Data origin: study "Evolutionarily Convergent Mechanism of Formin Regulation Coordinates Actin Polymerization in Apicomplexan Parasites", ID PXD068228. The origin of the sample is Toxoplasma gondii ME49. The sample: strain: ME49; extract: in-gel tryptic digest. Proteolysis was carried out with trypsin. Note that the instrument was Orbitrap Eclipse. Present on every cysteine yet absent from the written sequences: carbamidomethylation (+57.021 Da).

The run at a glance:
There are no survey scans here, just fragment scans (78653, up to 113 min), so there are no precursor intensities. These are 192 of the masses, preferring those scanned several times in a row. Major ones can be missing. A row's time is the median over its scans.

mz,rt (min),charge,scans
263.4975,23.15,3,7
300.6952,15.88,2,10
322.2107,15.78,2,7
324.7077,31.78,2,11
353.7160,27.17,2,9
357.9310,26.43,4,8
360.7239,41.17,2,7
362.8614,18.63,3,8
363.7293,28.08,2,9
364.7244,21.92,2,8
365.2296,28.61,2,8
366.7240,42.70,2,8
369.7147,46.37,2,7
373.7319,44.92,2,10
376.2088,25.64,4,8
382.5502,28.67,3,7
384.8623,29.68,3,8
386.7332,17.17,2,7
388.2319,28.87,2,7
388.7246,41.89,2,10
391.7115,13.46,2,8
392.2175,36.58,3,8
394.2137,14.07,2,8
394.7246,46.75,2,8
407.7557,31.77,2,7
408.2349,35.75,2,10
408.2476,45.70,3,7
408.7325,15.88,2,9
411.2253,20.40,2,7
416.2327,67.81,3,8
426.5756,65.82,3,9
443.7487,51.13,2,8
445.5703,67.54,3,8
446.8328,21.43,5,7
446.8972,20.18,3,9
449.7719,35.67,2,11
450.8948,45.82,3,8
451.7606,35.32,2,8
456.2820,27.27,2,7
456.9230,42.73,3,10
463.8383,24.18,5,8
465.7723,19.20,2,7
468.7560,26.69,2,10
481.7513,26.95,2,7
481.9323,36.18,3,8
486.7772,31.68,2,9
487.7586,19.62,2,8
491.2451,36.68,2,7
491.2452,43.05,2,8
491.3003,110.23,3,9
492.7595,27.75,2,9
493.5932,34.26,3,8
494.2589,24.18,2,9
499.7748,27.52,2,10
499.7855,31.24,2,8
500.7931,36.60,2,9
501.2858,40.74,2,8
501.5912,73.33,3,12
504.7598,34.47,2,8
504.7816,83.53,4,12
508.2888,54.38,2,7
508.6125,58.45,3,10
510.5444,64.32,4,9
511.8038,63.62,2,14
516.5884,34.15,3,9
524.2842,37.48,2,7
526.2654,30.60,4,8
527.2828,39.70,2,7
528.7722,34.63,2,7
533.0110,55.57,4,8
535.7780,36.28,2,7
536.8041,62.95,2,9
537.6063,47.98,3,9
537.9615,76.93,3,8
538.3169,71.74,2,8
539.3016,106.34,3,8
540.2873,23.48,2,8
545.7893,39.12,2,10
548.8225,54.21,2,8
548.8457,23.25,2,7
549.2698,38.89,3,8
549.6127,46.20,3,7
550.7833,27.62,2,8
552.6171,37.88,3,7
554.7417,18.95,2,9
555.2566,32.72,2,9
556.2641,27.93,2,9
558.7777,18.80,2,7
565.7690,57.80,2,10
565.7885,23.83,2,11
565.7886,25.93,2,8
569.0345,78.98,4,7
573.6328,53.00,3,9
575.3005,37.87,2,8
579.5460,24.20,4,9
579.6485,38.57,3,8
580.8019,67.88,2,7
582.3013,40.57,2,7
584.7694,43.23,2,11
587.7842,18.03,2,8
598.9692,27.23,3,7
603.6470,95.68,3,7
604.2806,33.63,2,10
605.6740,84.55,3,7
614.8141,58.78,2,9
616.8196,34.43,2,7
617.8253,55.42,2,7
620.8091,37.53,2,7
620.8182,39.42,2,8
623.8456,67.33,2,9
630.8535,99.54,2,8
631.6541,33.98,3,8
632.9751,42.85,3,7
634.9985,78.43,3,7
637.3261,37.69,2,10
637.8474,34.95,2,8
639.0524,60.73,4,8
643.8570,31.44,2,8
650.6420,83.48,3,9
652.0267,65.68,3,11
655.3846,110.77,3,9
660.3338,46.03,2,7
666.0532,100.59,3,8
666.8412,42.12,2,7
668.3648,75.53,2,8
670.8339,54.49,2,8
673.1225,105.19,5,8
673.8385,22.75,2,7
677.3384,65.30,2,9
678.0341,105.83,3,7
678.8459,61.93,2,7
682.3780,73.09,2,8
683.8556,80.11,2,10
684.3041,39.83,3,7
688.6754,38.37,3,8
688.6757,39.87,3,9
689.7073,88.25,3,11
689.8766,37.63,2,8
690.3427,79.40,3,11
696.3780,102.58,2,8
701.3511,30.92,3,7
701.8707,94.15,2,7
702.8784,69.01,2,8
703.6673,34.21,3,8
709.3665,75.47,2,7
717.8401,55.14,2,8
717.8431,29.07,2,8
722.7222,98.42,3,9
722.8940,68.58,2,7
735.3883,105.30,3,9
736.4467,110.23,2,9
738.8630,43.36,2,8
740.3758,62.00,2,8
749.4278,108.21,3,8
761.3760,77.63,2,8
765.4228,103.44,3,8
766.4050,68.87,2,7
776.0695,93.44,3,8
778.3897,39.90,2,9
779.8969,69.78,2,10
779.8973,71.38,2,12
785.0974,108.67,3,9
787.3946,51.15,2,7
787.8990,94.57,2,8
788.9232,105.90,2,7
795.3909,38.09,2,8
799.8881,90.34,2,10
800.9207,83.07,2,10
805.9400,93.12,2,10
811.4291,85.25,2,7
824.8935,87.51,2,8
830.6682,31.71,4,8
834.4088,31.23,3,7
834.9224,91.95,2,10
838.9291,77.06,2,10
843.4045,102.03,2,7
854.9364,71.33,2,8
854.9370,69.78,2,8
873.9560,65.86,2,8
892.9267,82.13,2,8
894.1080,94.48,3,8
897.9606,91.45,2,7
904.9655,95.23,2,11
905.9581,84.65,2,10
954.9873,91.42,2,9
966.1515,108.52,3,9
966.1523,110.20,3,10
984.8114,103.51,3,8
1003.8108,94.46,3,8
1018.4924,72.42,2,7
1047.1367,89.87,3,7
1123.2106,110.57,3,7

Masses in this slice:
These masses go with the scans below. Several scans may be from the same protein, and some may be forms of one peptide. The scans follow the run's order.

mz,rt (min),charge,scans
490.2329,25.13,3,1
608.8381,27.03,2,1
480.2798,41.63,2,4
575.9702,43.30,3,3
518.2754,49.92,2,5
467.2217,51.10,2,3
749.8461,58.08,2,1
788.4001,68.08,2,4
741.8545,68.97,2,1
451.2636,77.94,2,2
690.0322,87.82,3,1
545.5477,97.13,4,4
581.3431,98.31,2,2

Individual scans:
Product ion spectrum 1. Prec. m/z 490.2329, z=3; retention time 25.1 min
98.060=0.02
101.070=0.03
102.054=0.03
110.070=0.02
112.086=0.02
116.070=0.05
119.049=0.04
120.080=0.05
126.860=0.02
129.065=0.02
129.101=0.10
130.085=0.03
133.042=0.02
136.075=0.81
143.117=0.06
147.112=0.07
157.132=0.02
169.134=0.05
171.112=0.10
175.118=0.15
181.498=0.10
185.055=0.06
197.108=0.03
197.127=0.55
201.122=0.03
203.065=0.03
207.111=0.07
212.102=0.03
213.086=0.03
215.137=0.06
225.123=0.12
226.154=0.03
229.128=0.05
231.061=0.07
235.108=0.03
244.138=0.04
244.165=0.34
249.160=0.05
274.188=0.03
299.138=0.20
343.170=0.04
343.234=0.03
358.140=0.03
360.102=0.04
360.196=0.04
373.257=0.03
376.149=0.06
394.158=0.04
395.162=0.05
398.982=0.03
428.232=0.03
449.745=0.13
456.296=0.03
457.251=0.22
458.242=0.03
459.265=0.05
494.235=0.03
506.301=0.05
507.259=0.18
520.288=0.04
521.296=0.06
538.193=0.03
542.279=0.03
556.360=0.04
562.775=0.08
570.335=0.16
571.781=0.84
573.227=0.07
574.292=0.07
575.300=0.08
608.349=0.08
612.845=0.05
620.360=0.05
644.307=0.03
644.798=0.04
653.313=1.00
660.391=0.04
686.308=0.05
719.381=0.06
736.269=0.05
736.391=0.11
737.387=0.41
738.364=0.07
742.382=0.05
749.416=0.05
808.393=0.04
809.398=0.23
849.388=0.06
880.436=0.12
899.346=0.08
Peptide candidates: {"YYEDRGDLPNAR": "99%"}
Source protein: XPA binding protein 2 family protein (TGME49_305240, A0A125YX83)
Ions assigned:
- 175.118: y(1)
- 360.196: y(3)
- 457.251: y(4)
- 229.128: y(4)++
- 570.335: y(5)
- 742.382: y(7)
- 449.745: y(8)++
- 507.259: y(9)++
- 571.781: y(10)++
- 653.313: y(11)++
- 899.346: b(7)
- 343.170: y(3)-NH3
- 562.775: y(10)-H2O++
- 644.307: y(11)-H2O++
- 644.798: y(11)-NH3++
- 299.138: a(2)
- 212.102: internal-PN
- 102.054: imm E
- 112.086: imm R-NH3
- 136.075: imm Y

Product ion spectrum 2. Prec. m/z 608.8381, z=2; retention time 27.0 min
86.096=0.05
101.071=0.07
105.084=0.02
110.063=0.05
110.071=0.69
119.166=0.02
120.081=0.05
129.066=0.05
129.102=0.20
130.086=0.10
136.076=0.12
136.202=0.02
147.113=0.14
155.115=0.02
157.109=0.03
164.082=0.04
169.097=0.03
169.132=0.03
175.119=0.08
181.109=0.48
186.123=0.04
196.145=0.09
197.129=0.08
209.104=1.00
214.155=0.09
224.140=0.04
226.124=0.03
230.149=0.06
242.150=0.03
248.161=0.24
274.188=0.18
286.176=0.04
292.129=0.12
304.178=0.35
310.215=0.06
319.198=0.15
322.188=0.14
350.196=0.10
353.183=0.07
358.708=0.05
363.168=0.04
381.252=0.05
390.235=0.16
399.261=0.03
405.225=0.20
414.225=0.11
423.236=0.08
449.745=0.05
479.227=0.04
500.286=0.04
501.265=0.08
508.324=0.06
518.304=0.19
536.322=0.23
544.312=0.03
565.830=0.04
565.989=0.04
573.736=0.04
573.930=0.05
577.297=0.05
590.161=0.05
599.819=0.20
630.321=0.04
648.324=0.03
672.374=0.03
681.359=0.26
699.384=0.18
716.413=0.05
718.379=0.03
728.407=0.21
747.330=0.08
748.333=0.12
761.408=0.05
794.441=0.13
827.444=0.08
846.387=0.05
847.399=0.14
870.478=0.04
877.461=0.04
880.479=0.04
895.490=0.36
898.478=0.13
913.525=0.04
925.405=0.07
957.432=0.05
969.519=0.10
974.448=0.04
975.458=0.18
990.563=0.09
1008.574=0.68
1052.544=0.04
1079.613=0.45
Peptide candidates: {"HALTIYQAATK": "99%"}
Source protein: XPA binding protein 2 family protein (TGME49_305240, A0A125YX83)
Ions assigned:
- 147.113: y(1)
- 248.161: y(2)
- 319.198: y(3)
- 390.235: y(4)
- 681.359: y(6)
- 794.441: y(7)
- 895.490: y(8)
- 1008.574: y(9)
- 1079.613: y(10)
- 209.104: b(2)
- 322.188: b(3)
- 423.236: b(4)
- 536.322: b(5)
- 699.384: b(6)
- 350.196: b(6)++
- 827.444: b(7)
- 414.225: b(7)++
- 898.478: b(8)
- 449.745: b(8)++
- 969.519: b(9)
- 129.102: y(1)-H2O
- 130.086: y(1)-NH3
- 230.149: y(2)-H2O
- 500.286: y(5)-H2O
- 501.265: y(5)-NH3
- 990.563: y(9)-H2O
- 304.178: b(3)-H2O
- 405.225: b(4)-H2O
- 181.109: a(2)
- 508.324: a(5)
- 286.176: internal-ALT
- 292.129: internal-YQ
- 363.168: internal-YQA
- 399.261: internal-ALTI
- 86.096: imm L/I
- 101.071: imm Q
- 110.071: imm H
- 136.076: imm Y

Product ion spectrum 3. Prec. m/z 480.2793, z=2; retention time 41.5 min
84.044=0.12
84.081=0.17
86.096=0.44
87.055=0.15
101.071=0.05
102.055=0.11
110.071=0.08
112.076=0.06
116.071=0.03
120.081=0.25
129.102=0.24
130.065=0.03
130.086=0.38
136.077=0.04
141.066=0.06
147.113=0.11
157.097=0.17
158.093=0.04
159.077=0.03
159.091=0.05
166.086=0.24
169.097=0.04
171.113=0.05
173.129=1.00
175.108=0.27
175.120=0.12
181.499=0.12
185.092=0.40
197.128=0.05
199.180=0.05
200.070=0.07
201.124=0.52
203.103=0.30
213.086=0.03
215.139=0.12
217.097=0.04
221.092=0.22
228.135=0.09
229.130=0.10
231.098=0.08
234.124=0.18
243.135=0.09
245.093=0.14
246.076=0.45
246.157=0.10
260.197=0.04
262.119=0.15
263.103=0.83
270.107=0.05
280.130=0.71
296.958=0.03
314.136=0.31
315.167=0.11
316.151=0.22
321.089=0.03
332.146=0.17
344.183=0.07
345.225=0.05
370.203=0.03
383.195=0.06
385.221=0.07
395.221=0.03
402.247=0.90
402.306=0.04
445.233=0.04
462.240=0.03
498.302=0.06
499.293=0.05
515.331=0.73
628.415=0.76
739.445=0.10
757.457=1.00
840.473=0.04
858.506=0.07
Peptide candidates: {"TTELLGVAR": "99%"}
Source protein: XPA binding protein 2 family protein (TGME49_305240, A0A125YX83)
Ions assigned:
- 175.120: y(1)
- 246.157: y(2)
- 345.225: y(3)
- 402.247: y(4)
- 515.331: y(5)
- 628.415: y(6)
- 757.457: y(7)
- 858.506: y(8)
- 203.103: b(2)
- 332.146: b(3)
- 445.233: b(4)
- 158.093: y(1)-NH3
- 229.130: y(2)-NH3
- 385.221: y(4)-NH3
- 498.302: y(5)-NH3
- 739.445: y(7)-H2O
- 185.092: b(2)-H2O
- 314.136: b(3)-H2O
- 175.108: a(2)
- 129.102: internal-GV-CO
- 157.097: internal-GV
- 171.113: internal-LG
- 213.086: internal-TE-H2O
- 215.139: internal-EL-CO
- 228.135: internal-GVA
- 231.098: internal-TE
- 243.135: internal-EL
- 344.183: internal-TEL
- 84.044: imm E-H2O
- 86.096: imm L/I
- 102.055: imm E

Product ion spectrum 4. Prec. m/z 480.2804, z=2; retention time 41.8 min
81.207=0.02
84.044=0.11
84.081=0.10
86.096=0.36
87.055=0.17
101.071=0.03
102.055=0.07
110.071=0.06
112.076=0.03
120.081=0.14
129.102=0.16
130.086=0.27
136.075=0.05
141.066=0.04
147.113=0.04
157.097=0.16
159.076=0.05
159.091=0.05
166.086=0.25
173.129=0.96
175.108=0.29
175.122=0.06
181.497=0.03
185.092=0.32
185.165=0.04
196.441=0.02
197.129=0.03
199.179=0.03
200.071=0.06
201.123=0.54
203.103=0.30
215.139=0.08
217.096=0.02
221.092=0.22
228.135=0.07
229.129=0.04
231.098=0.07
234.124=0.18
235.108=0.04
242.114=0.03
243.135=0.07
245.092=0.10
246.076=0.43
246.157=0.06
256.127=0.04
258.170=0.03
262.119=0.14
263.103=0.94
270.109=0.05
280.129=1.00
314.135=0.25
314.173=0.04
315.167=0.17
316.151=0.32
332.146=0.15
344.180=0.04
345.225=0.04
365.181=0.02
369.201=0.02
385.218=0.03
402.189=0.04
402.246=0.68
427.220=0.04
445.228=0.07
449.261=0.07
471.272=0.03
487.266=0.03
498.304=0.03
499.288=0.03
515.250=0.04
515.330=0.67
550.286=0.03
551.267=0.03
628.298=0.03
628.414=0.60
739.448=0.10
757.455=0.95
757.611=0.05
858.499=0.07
The same precursor as scan 3 and at about the same time. The peaks in common include scan 3's y(1), y(2), y(3), y(4), y(5), y(6), y(7) and y(8).
Peptide candidates: {"TTELLGVAR": "99%"}
Source protein: XPA binding protein 2 family protein (TGME49_305240, A0A125YX83)
Ions assigned:
- 175.122: y(1)
- 246.157: y(2)
- 345.225: y(3)
- 402.246: y(4)
- 515.330: y(5)
- 258.170: y(5)++
- 628.414: y(6)
- 757.455: y(7)
- 858.499: y(8)
- 203.103: b(2)
- 332.146: b(3)
- 445.228: b(4)
- 229.129: y(2)-NH3
- 385.218: y(4)-NH3
- 498.304: y(5)-NH3
- 739.448: y(7)-H2O
- 185.092: b(2)-H2O
- 314.135: b(3)-H2O
- 427.220: b(4)-H2O
- 175.108: a(2)
- 471.272: precursor-H2O++
- 228.135: internal-GVA
- 344.180: internal-TEL
- 84.044: imm E-H2O
- 86.096: imm L/I
- 102.055: imm E

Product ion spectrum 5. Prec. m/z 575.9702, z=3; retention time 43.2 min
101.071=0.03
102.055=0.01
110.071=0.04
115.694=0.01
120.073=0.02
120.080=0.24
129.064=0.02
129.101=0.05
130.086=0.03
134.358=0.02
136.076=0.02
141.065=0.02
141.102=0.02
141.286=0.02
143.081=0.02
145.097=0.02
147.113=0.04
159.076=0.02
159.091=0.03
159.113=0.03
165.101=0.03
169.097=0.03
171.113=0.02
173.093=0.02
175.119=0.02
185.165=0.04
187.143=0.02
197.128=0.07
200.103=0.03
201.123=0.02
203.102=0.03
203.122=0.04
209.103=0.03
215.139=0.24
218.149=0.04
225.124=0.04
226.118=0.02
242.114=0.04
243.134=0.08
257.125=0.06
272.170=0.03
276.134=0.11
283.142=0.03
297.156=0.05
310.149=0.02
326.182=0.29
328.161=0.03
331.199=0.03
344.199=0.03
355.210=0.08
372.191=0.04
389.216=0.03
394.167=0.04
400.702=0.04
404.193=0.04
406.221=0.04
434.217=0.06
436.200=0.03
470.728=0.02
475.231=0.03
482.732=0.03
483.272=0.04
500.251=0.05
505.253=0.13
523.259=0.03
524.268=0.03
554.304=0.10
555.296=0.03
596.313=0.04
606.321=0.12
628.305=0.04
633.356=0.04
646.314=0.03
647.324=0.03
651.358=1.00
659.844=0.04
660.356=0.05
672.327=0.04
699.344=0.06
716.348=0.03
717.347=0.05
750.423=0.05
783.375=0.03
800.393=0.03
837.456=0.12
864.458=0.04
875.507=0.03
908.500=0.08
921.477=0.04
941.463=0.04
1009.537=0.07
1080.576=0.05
Peptide candidates: {"ELFQQATASVPAQHAK": "99%"}
Source protein: XPA binding protein 2 family protein (TGME49_305240, A0A125YX83)
Ions assigned:
- 147.113: y(1)
- 218.149: y(2)
- 355.210: y(3)
- 483.272: y(4)
- 554.304: y(5)
- 651.358: y(6)
- 326.182: y(6)++
- 750.423: y(7)
- 837.456: y(8)
- 908.500: y(9)
- 1009.537: y(10)
- 1080.576: y(11)
- 243.134: b(2)
- 646.314: b(5)
- 717.347: b(6)
- 129.101: y(1)-H2O
- 130.086: y(1)-NH3
- 201.123: y(2)-NH3
- 596.313: y(12)-NH3++
- 659.844: y(13)-H2O++
- 225.124: b(2)-H2O
- 372.191: b(3)-H2O
- 500.251: b(4)-H2O
- 628.305: b(5)-H2O
- 699.344: b(6)-H2O
- 800.393: b(7)-H2O
- 102.055: a(1)
- 215.139: a(2)
- 141.065: internal-AS-H2O
- 141.102: internal-PA-CO
- 145.097: internal-AT-CO
- 159.076: internal-AS
- 169.097: internal-PA
- 173.093: internal-AT
- 197.128: internal-VP
- 200.103: internal-QA
- 209.103: internal-HA
- 257.125: internal-QQ
- 276.134: internal-FQ
- 297.156: internal-PAQ
- 328.161: internal-QQA
- 389.216: internal-LFQ
- 404.193: internal-FQQ
- 434.217: internal-PAQH
- 475.231: internal-FQQA
- 505.253: internal-PAQHA
- 101.071: imm Q
- 110.071: imm H
- 120.080: imm F

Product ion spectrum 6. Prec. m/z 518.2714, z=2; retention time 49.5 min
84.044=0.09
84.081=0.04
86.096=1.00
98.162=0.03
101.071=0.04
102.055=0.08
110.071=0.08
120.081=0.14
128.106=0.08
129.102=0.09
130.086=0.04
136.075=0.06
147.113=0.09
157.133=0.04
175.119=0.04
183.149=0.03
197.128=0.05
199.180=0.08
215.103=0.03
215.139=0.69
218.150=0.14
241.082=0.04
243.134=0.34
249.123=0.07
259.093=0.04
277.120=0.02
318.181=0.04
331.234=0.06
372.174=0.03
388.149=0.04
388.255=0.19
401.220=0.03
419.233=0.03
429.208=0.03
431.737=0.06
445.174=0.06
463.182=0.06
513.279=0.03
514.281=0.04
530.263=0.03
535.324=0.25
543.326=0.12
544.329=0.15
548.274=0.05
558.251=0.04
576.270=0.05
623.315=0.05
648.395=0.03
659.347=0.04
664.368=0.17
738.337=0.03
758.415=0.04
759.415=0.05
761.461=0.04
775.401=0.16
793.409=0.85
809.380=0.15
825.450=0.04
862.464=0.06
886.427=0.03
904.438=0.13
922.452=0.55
Peptide candidates: {"LEEEFGLAK": "99%"}
Source protein: XPA binding protein 2 family protein (TGME49_305240, A0A125YX83)
Ions assigned:
- 147.113: y(1)
- 218.150: y(2)
- 331.234: y(3)
- 388.255: y(4)
- 535.324: y(5)
- 664.368: y(6)
- 793.409: y(7)
- 922.452: y(8)
- 243.134: b(2)
- 372.174: b(3)
- 129.102: y(1)-H2O
- 130.086: y(1)-NH3
- 775.401: y(7)-H2O
- 904.438: y(8)-H2O
- 215.139: a(2)
- 241.082: internal-EE-H2O
- 249.123: internal-EF-CO
- 259.093: internal-EE
- 277.120: internal-EF
- 318.181: internal-FGL
- 463.182: internal-EEFG
- 84.044: imm E-H2O
- 84.081: imm K-NH3
- 86.096: imm L/I
- 102.055: imm E
- 120.081: imm F

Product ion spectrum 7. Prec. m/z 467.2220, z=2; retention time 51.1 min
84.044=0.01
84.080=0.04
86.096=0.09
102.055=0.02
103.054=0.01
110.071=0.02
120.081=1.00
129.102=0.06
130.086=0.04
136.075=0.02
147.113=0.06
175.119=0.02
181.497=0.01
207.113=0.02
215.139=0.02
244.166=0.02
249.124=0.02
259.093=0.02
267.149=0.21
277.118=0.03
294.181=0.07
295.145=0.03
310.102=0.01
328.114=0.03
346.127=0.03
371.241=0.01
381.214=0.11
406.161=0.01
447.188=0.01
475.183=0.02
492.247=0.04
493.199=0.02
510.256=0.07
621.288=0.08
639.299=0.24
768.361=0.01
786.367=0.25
Peptide candidates: {"FFEESFK": "99%"}
Source protein: XPA binding protein 2 family protein (TGME49_305240, A0A125YX83)
Ions assigned:
- 147.113: y(1)
- 294.181: y(2)
- 381.214: y(3)
- 510.256: y(4)
- 639.299: y(5)
- 786.367: y(6)
- 295.145: b(2)
- 129.102: y(1)-H2O
- 130.086: y(1)-NH3
- 492.247: y(4)-H2O
- 621.288: y(5)-H2O
- 768.361: y(6)-H2O
- 267.149: a(2)
- 249.124: internal-FE-CO
- 259.093: internal-EE
- 277.118: internal-FE
- 328.114: internal-EES-H2O
- 346.127: internal-EES
- 406.161: internal-FEE
- 84.044: imm E-H2O
- 84.080: imm K-NH3
- 102.055: imm E
- 120.081: imm F

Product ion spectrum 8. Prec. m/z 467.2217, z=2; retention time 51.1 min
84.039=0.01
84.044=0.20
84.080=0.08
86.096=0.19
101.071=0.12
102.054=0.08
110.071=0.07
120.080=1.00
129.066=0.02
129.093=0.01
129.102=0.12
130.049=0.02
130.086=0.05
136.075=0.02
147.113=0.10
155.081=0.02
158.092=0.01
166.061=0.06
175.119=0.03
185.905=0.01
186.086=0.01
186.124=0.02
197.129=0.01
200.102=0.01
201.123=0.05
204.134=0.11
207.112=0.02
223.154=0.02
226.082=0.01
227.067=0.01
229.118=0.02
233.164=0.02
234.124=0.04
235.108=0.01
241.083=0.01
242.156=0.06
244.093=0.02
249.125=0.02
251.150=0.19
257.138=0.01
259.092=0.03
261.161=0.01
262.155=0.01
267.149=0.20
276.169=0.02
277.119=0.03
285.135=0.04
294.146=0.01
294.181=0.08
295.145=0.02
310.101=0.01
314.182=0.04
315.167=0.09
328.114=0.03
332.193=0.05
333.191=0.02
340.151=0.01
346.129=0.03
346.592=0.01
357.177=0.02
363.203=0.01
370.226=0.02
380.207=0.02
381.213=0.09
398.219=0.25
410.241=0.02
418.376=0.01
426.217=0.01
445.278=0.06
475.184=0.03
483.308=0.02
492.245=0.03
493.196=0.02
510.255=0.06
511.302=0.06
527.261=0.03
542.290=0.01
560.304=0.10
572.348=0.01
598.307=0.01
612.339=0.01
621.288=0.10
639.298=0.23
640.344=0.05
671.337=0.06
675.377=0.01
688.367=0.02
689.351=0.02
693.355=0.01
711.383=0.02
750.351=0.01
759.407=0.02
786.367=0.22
Same precursor as scan 7 and at about the same time. Shared peaks include scan 7's b(2), y(1), y(2), y(3), y(4), y(5) and y(6).
Peptide candidates: {"FFEESFK": "99%"}
Source protein: XPA binding protein 2 family protein (TGME49_305240, A0A125YX83)
Ions assigned:
- 147.113: y(1)
- 294.181: y(2)
- 381.213: y(3)
- 510.255: y(4)
- 639.298: y(5)
- 786.367: y(6)
- 295.145: b(2)
- 129.102: y(1)-H2O
- 130.086: y(1)-NH3
- 276.169: y(2)-H2O
- 363.203: y(3)-H2O
- 492.245: y(4)-H2O
- 621.288: y(5)-H2O
- 267.149: a(2)
- 207.112: internal-SF-CO
- 235.108: internal-SF
- 241.083: internal-EE-H2O
- 249.125: internal-FE-CO
- 259.092: internal-EE
- 277.119: internal-FE
- 493.196: internal-FEES
- 84.044: imm E-H2O
- 84.080: imm K-NH3
- 102.054: imm E
- 120.080: imm F

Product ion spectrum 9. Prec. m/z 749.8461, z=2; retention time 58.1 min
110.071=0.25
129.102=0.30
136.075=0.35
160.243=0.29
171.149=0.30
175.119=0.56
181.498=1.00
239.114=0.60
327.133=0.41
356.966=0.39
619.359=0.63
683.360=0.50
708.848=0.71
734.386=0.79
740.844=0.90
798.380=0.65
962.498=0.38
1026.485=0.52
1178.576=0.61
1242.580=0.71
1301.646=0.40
Peptide candidates: {"QQSEEVDFLM[Oxidation]TR": "90%"}
Source protein: XPA binding protein 2 family protein (TGME49_305240, A0A125YX83)
Ions assigned:
- 175.119: y(1)
- 683.360: y(5)
- 798.380: y(6)
- 1026.485: y(8)
- 1242.580: y(10)
- 619.359: y(5)-CH4SO
- 734.386: y(6)-CH4SO
- 962.498: y(8)-CH4SO
- 239.114: b(2)-H2O
- 327.133: b(3)-NH3
- 740.844: precursor-H2O++

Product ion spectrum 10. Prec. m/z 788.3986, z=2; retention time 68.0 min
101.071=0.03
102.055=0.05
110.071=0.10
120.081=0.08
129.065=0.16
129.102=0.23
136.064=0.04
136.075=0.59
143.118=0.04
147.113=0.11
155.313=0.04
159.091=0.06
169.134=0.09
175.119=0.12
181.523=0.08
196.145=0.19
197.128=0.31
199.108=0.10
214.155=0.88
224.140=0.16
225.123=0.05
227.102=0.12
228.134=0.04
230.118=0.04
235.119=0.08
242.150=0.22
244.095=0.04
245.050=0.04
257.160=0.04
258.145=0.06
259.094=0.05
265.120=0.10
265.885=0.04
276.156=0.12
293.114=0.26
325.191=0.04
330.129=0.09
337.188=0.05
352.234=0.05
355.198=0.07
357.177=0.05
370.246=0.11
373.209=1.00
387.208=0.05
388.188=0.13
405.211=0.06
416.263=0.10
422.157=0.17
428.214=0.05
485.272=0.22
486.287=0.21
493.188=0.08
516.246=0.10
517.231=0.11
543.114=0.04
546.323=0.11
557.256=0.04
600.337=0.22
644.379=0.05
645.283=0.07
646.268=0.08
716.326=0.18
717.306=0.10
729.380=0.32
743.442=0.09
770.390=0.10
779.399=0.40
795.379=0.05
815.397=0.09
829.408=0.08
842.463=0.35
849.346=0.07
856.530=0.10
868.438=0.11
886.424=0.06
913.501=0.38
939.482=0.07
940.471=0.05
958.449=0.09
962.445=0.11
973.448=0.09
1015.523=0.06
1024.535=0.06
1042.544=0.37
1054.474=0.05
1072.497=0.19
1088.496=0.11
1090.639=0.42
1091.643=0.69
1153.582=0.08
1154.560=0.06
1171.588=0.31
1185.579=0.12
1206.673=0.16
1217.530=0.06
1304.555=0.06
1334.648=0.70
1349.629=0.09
Peptide candidates: {"QIYEEAIENLPEK": "99%"}
Source protein: XPA binding protein 2 family protein (TGME49_305240, A0A125YX83)
Ions assigned:
- 147.113: y(1)
- 276.156: y(2)
- 373.209: y(3)
- 600.337: y(5)
- 729.380: y(6)
- 842.463: y(7)
- 913.501: y(8)
- 1042.544: y(9)
- 1171.588: y(10)
- 1334.648: y(11)
- 242.150: b(2)
- 405.211: b(3)
- 129.102: y(1)-H2O
- 258.145: y(2)-H2O
- 355.198: y(3)-H2O
- 1024.535: y(9)-H2O
- 1153.582: y(10)-H2O
- 1154.560: y(10)-NH3
- 224.140: b(2)-H2O
- 225.123: b(2)-NH3
- 388.188: b(3)-NH3
- 516.246: b(4)-H2O
- 517.231: b(4)-NH3
- 645.283: b(5)-H2O
- 646.268: b(5)-NH3
- 716.326: b(6)-H2O
- 717.306: b(6)-NH3
- 829.408: b(7)-H2O
- 958.449: b(8)-H2O
- 1072.497: b(9)-H2O
- 1185.579: b(10)-H2O
- 101.071: a(1)
- 214.155: a(2)
- 779.399: precursor-H2O++
- 199.108: internal-PE-CO
- 227.102: internal-PE
- 228.134: internal-NL
- 244.095: internal-EN
- 259.094: internal-EE
- 265.120: internal-YE-CO
- 293.114: internal-YE
- 330.129: internal-EEA
- 357.177: internal-IEN
- 422.157: internal-YEE
- 428.214: internal-AIEN
- 102.055: imm E
- 136.075: imm Y

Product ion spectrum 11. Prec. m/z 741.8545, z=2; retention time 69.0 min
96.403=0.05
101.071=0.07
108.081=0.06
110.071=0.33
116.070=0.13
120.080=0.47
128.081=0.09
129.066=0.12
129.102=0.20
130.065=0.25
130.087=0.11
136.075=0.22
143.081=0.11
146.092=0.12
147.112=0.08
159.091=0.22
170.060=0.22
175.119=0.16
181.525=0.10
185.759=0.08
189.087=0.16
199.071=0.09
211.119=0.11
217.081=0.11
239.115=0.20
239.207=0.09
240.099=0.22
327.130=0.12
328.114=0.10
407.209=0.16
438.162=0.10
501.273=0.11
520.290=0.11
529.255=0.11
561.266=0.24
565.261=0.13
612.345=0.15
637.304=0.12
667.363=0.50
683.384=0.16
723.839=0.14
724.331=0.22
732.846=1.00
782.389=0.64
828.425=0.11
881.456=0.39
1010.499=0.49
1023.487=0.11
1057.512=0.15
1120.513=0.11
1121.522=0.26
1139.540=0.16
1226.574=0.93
Against scan 9, the neutral mass is about 15.98 Da lighter. Recurring here: scan 9's y(1). Shifted by that mass: scan 9's y(5) to 667.363, y(6) to 782.389, y(8) to 1010.499, y(10) to 1226.574.
Peptide candidates: {"QQSEEVDFLMTR": "90%"}
Source protein: XPA binding protein 2 family protein (TGME49_305240, A0A125YX83)
Ions assigned:
- 175.119: y(1)
- 407.209: y(3)
- 520.290: y(4)
- 667.363: y(5)
- 782.389: y(6)
- 881.456: y(7)
- 1010.499: y(8)
- 1139.540: y(9)
- 1226.574: y(10)
- 1121.522: y(9)-H2O
- 561.266: y(9)-H2O++
- 239.115: b(2)-H2O
- 240.099: b(2)-NH3
- 327.130: b(3)-NH3
- 101.071: a(1)
- 732.846: precursor-H2O++
- 189.087: internal-SE-CO
- 199.071: internal-SE-H2O
- 217.081: internal-SE
- 120.080: imm F

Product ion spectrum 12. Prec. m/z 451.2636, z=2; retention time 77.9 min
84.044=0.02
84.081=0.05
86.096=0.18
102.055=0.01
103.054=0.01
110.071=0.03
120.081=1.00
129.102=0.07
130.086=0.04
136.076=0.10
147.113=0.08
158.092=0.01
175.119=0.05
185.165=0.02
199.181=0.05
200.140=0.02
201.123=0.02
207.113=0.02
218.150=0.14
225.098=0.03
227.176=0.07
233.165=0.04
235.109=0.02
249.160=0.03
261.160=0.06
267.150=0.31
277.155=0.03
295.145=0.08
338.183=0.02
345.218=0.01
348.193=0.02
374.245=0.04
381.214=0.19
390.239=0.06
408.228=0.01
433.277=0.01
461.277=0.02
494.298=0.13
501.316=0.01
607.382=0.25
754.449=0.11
Peptide candidates: {"FFLLYAK": "99%"}
Source protein: XPA binding protein 2 family protein (TGME49_305240, A0A125YX83)
Ions assigned:
- 147.113: y(1)
- 218.150: y(2)
- 381.214: y(3)
- 494.298: y(4)
- 607.382: y(5)
- 754.449: y(6)
- 295.145: b(2)
- 408.228: b(3)
- 129.102: y(1)-H2O
- 130.086: y(1)-NH3
- 200.140: y(2)-H2O
- 201.123: y(2)-NH3
- 267.150: a(2)
- 199.181: internal-LL-CO
- 207.113: internal-YA-CO
- 227.176: internal-LL
- 233.165: internal-FL-CO
- 235.109: internal-YA
- 249.160: internal-LY-CO
- 261.160: internal-FL
- 277.155: internal-LY
- 348.193: internal-LYA
- 374.245: internal-FLL
- 390.239: internal-LLY
- 461.277: internal-LLYA
- 84.081: imm K-NH3
- 86.096: imm L/I
- 120.081: imm F
- 136.076: imm Y

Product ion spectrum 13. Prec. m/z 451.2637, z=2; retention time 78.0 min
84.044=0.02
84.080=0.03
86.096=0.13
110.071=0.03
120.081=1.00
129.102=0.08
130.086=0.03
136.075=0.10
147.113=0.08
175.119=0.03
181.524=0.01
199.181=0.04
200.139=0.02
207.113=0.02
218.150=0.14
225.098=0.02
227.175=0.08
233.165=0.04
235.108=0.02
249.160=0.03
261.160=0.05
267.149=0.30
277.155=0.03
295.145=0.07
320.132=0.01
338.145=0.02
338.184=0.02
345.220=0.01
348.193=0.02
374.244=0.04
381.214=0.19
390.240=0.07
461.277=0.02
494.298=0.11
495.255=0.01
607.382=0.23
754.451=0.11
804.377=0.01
The same precursor as scan 12 and at about the same time. Shared peaks include scan 12's b(2), y(1), y(2), y(3), y(4), y(5) and y(6).
Peptide candidates: {"FFLLYAK": "99%"}
Source protein: XPA binding protein 2 family protein (TGME49_305240, A0A125YX83)
Ions assigned:
- 147.113: y(1)
- 218.150: y(2)
- 381.214: y(3)
- 494.298: y(4)
- 607.382: y(5)
- 754.451: y(6)
- 295.145: b(2)
- 129.102: y(1)-H2O
- 130.086: y(1)-NH3
- 200.139: y(2)-H2O
- 267.149: a(2)
- 199.181: internal-LL-CO
- 207.113: internal-YA-CO
- 227.175: internal-LL
- 233.165: internal-FL-CO
- 235.108: internal-YA
- 249.160: internal-LY-CO
- 261.160: internal-FL
- 277.155: internal-LY
- 348.193: internal-LYA
- 374.244: internal-FLL
- 390.240: internal-LLY
- 461.277: internal-LLYA
- 84.080: imm K-NH3
- 86.096: imm L/I
- 120.081: imm F
- 136.075: imm Y

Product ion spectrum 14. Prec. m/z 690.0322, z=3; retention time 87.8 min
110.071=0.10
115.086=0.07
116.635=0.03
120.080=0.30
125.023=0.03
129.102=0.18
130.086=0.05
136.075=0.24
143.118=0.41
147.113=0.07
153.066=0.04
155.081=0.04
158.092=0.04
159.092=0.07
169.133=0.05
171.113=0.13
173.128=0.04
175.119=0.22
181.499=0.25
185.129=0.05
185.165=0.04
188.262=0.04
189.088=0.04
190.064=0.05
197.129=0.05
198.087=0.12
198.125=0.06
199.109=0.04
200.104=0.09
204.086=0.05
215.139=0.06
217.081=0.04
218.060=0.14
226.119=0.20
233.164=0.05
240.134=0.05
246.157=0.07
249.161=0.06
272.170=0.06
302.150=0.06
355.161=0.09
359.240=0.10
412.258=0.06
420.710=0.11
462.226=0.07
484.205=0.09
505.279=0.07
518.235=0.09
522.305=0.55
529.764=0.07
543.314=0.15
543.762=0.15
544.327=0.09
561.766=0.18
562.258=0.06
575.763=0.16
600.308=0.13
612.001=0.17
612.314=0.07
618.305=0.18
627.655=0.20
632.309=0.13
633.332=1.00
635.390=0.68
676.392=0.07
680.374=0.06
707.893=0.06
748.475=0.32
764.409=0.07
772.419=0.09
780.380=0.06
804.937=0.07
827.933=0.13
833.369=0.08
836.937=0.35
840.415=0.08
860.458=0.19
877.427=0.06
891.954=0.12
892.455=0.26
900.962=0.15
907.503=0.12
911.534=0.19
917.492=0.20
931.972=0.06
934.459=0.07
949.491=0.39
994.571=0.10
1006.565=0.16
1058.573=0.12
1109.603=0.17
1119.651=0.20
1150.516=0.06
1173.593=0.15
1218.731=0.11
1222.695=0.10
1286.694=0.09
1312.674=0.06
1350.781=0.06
Peptide candidates: {"AVPQEEKLDM[Oxidation]YLIYIAR": "99%"}
Source protein: XPA binding protein 2 family protein (TGME49_305240, A0A125YX83)
Ions assigned:
- 175.119: y(1)
- 246.157: y(2)
- 359.240: y(3)
- 522.305: y(4)
- 635.390: y(5)
- 748.475: y(6)
- 911.534: y(7)
- 1058.573: y(8)
- 1173.593: y(9)
- 1286.694: y(10)
- 707.893: y(11)++
- 772.419: y(12)++
- 836.937: y(13)++
- 900.962: y(14)++
- 949.491: y(15)++
- 633.332: y(15)+++
- 171.113: b(2)
- 158.092: y(1)-NH3
- 505.279: y(4)-NH3
- 994.571: y(8)-CH4SO
- 1109.603: y(9)-CH4SO
- 1350.781: y(11)-CH4SO
- 804.937: y(13)-CH4SO++
- 827.933: y(13)-H2O++
- 891.954: y(14)-H2O++
- 892.455: y(14)-NH3++
- 917.492: y(15)-CH4SO++
- 143.118: a(2)
- 355.161: internal-PQE
- 484.205: internal-PQEE
- 136.075: imm Y
Probable second peptide in the scan: GCATFLAQVIVLNHPGEIK, 3+, precursor 689.71. Ions: y(1) 147.113, b(2) 218.060, y(5) 543.314, y(6) 680.374, y(8) 907.503, y(9) 1006.565, y(10) 1119.651, y(11) 1218.731

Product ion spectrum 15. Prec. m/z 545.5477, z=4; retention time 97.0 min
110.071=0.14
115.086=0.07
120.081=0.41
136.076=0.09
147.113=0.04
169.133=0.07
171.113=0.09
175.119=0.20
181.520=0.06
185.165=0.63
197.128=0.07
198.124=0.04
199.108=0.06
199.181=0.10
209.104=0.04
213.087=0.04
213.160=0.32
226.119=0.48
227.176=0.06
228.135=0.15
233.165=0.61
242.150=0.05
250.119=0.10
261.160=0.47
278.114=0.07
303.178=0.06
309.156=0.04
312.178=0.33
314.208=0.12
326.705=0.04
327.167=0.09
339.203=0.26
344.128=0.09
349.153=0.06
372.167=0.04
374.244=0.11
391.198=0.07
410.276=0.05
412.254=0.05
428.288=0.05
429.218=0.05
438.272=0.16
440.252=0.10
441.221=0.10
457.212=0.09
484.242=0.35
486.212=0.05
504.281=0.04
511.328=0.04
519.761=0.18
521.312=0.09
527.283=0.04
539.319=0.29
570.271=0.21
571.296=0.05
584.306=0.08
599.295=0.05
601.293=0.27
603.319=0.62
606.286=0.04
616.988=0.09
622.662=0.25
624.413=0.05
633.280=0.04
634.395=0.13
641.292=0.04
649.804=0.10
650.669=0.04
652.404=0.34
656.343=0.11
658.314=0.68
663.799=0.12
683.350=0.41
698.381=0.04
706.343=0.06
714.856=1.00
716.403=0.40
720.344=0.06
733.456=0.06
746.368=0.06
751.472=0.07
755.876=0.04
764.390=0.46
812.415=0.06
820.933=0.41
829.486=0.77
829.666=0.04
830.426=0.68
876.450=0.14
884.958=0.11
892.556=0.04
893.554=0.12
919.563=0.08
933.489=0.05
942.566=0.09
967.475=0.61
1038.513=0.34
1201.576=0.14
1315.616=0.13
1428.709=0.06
Peptide candidates: {"VITPQLVINYAHFLEEHR": "99%"}
Source protein: XPA binding protein 2 family protein (TGME49_305240, A0A125YX83)
Ions assigned:
- 175.119: y(1)
- 312.178: y(2)
- 441.221: y(3)
- 683.350: y(5)
- 967.475: y(7)
- 484.242: y(7)++
- 1038.513: y(8)
- 519.761: y(8)++
- 1201.576: y(9)
- 601.293: y(9)++
- 1315.616: y(10)
- 658.314: y(10)++
- 1428.709: y(11)
- 714.856: y(11)++
- 764.390: y(12)++
- 820.933: y(13)++
- 884.958: y(14)++
- 933.489: y(15)++
- 622.662: y(15)+++
- 656.343: y(16)+++
- 213.160: b(2)
- 314.208: b(3)
- 539.319: b(5)
- 652.404: b(6)
- 751.472: b(7)
- 649.804: y(10)-NH3++
- 706.343: y(11)-NH3++
- 755.876: y(12)-NH3++
- 876.450: y(14)-NH3++
- 521.312: b(5)-H2O
- 634.395: b(6)-H2O
- 733.456: b(7)-H2O
- 185.165: a(2)
- 511.328: a(5)
- 624.413: a(6)
- 171.113: internal-TP-CO
- 198.124: internal-PQ-CO
- 199.108: internal-TP
- 209.104: internal-AH
- 226.119: internal-PQ
- 228.135: internal-IN
- 233.165: internal-FL-CO
- 242.150: internal-QL
- 250.119: internal-NY-CO
- 261.160: internal-FL
- 278.114: internal-NY
- 309.156: internal-TPQ-H2O
- 327.167: internal-TPQ
- 339.203: internal-PQL
- 349.153: internal-NYA
- 372.167: internal-YAH
- 391.198: internal-INY
- 438.272: internal-PQLV
- 440.252: internal-ITPQ
- 486.212: internal-NYAH
- 110.071: imm H
- 120.081: imm F
- 136.076: imm Y

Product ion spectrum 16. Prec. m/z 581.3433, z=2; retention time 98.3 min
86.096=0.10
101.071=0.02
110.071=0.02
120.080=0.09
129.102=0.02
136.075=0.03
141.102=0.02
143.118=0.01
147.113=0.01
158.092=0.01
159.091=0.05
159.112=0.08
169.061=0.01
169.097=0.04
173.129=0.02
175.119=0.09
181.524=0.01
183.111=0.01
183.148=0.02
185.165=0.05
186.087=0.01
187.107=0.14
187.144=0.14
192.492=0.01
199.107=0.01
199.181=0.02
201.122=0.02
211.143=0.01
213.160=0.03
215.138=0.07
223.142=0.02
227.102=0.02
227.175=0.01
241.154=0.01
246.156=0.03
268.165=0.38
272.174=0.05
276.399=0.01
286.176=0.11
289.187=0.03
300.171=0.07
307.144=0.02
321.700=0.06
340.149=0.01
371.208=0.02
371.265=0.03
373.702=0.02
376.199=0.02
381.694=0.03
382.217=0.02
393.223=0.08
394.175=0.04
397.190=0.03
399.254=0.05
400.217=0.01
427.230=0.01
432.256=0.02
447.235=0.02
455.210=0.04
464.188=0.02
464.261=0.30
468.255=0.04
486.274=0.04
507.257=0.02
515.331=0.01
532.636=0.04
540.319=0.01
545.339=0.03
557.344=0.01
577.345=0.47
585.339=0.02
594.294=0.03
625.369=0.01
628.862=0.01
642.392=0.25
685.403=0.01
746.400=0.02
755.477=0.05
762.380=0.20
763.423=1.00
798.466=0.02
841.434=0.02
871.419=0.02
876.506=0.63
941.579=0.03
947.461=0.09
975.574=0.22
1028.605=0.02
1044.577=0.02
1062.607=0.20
Peptide candidates: {"VSVLWIAFAR": "99%"}
Source protein: XPA binding protein 2 family protein (TGME49_305240, A0A125YX83)
Ions assigned:
- 175.119: y(1)
- 246.156: y(2)
- 393.223: y(3)
- 464.261: y(4)
- 577.345: y(5)
- 763.423: y(6)
- 382.217: y(6)++
- 876.506: y(7)
- 975.574: y(8)
- 1062.607: y(9)
- 187.107: b(2)
- 286.176: b(3)
- 585.339: b(5)
- 158.092: y(1)-NH3
- 376.199: y(3)-NH3
- 447.235: y(4)-NH3
- 746.400: y(6)-NH3
- 373.702: y(6)-NH3++
- 169.097: b(2)-H2O
- 268.165: b(3)-H2O
- 159.112: a(2)
- 557.344: a(5)
- 185.165: internal-VL-CO
- 213.160: internal-VL
- 272.174: internal-LW-CO
- 300.171: internal-LW
- 371.208: internal-WIA
- 486.274: internal-SVLW
- 86.096: imm L/I
- 120.080: imm F
- 159.091: imm W
Probable second peptide in the scan: FPELDLSSVLPIKER, 3+, precursor 581.66. Ions: y(3) 432.256, y(4) 545.339, y(5) 642.392, y(6) 755.477, y(8) 941.579, y(9) 1028.605

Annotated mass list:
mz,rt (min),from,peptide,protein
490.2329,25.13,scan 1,YYEDRGDLPNAR,XPA binding protein 2 family protein (A0A125YX83)
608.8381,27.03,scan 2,HALTIYQAATK,XPA binding protein 2 family protein (A0A125YX83)
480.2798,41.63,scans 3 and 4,TTELLGVAR,XPA binding protein 2 family protein (A0A125YX83)
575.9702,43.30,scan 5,ELFQQATASVPAQHAK,XPA binding protein 2 family protein (A0A125YX83)
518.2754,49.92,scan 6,LEEEFGLAK,XPA binding protein 2 family protein (A0A125YX83)
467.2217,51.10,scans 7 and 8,FFEESFK,XPA binding protein 2 family protein (A0A125YX83)
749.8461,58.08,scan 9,QQSEEVDFLM[Oxidation]TR,XPA binding protein 2 family protein (A0A125YX83)
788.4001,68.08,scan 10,QIYEEAIENLPEK,XPA binding protein 2 family protein (A0A125YX83)
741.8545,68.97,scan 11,QQSEEVDFLMTR,XPA binding protein 2 family protein (A0A125YX83)
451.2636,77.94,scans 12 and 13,FFLLYAK,XPA binding protein 2 family protein (A0A125YX83)
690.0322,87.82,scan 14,AVPQEEKLDM[Oxidation]YLIYIAR,XPA binding protein 2 family protein (A0A125YX83)
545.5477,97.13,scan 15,VITPQLVINYAHFLEEHR,XPA binding protein 2 family protein (A0A125YX83)
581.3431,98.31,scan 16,VSVLWIAFAR,XPA binding protein 2 family protein (A0A125YX83)

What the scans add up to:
- Scans 1, 2, 3, 4, 5, 6, 7, 8, 9, 10, 11, 12, 13, 14, 15 and 16: 12 peptides of XPA binding protein 2 family protein (TGME49_305240, A0A125YX83). These scans cover residues 371-382, 443-464, 559-583, 622-637, 639-691 and 694-706 of its 966 residues.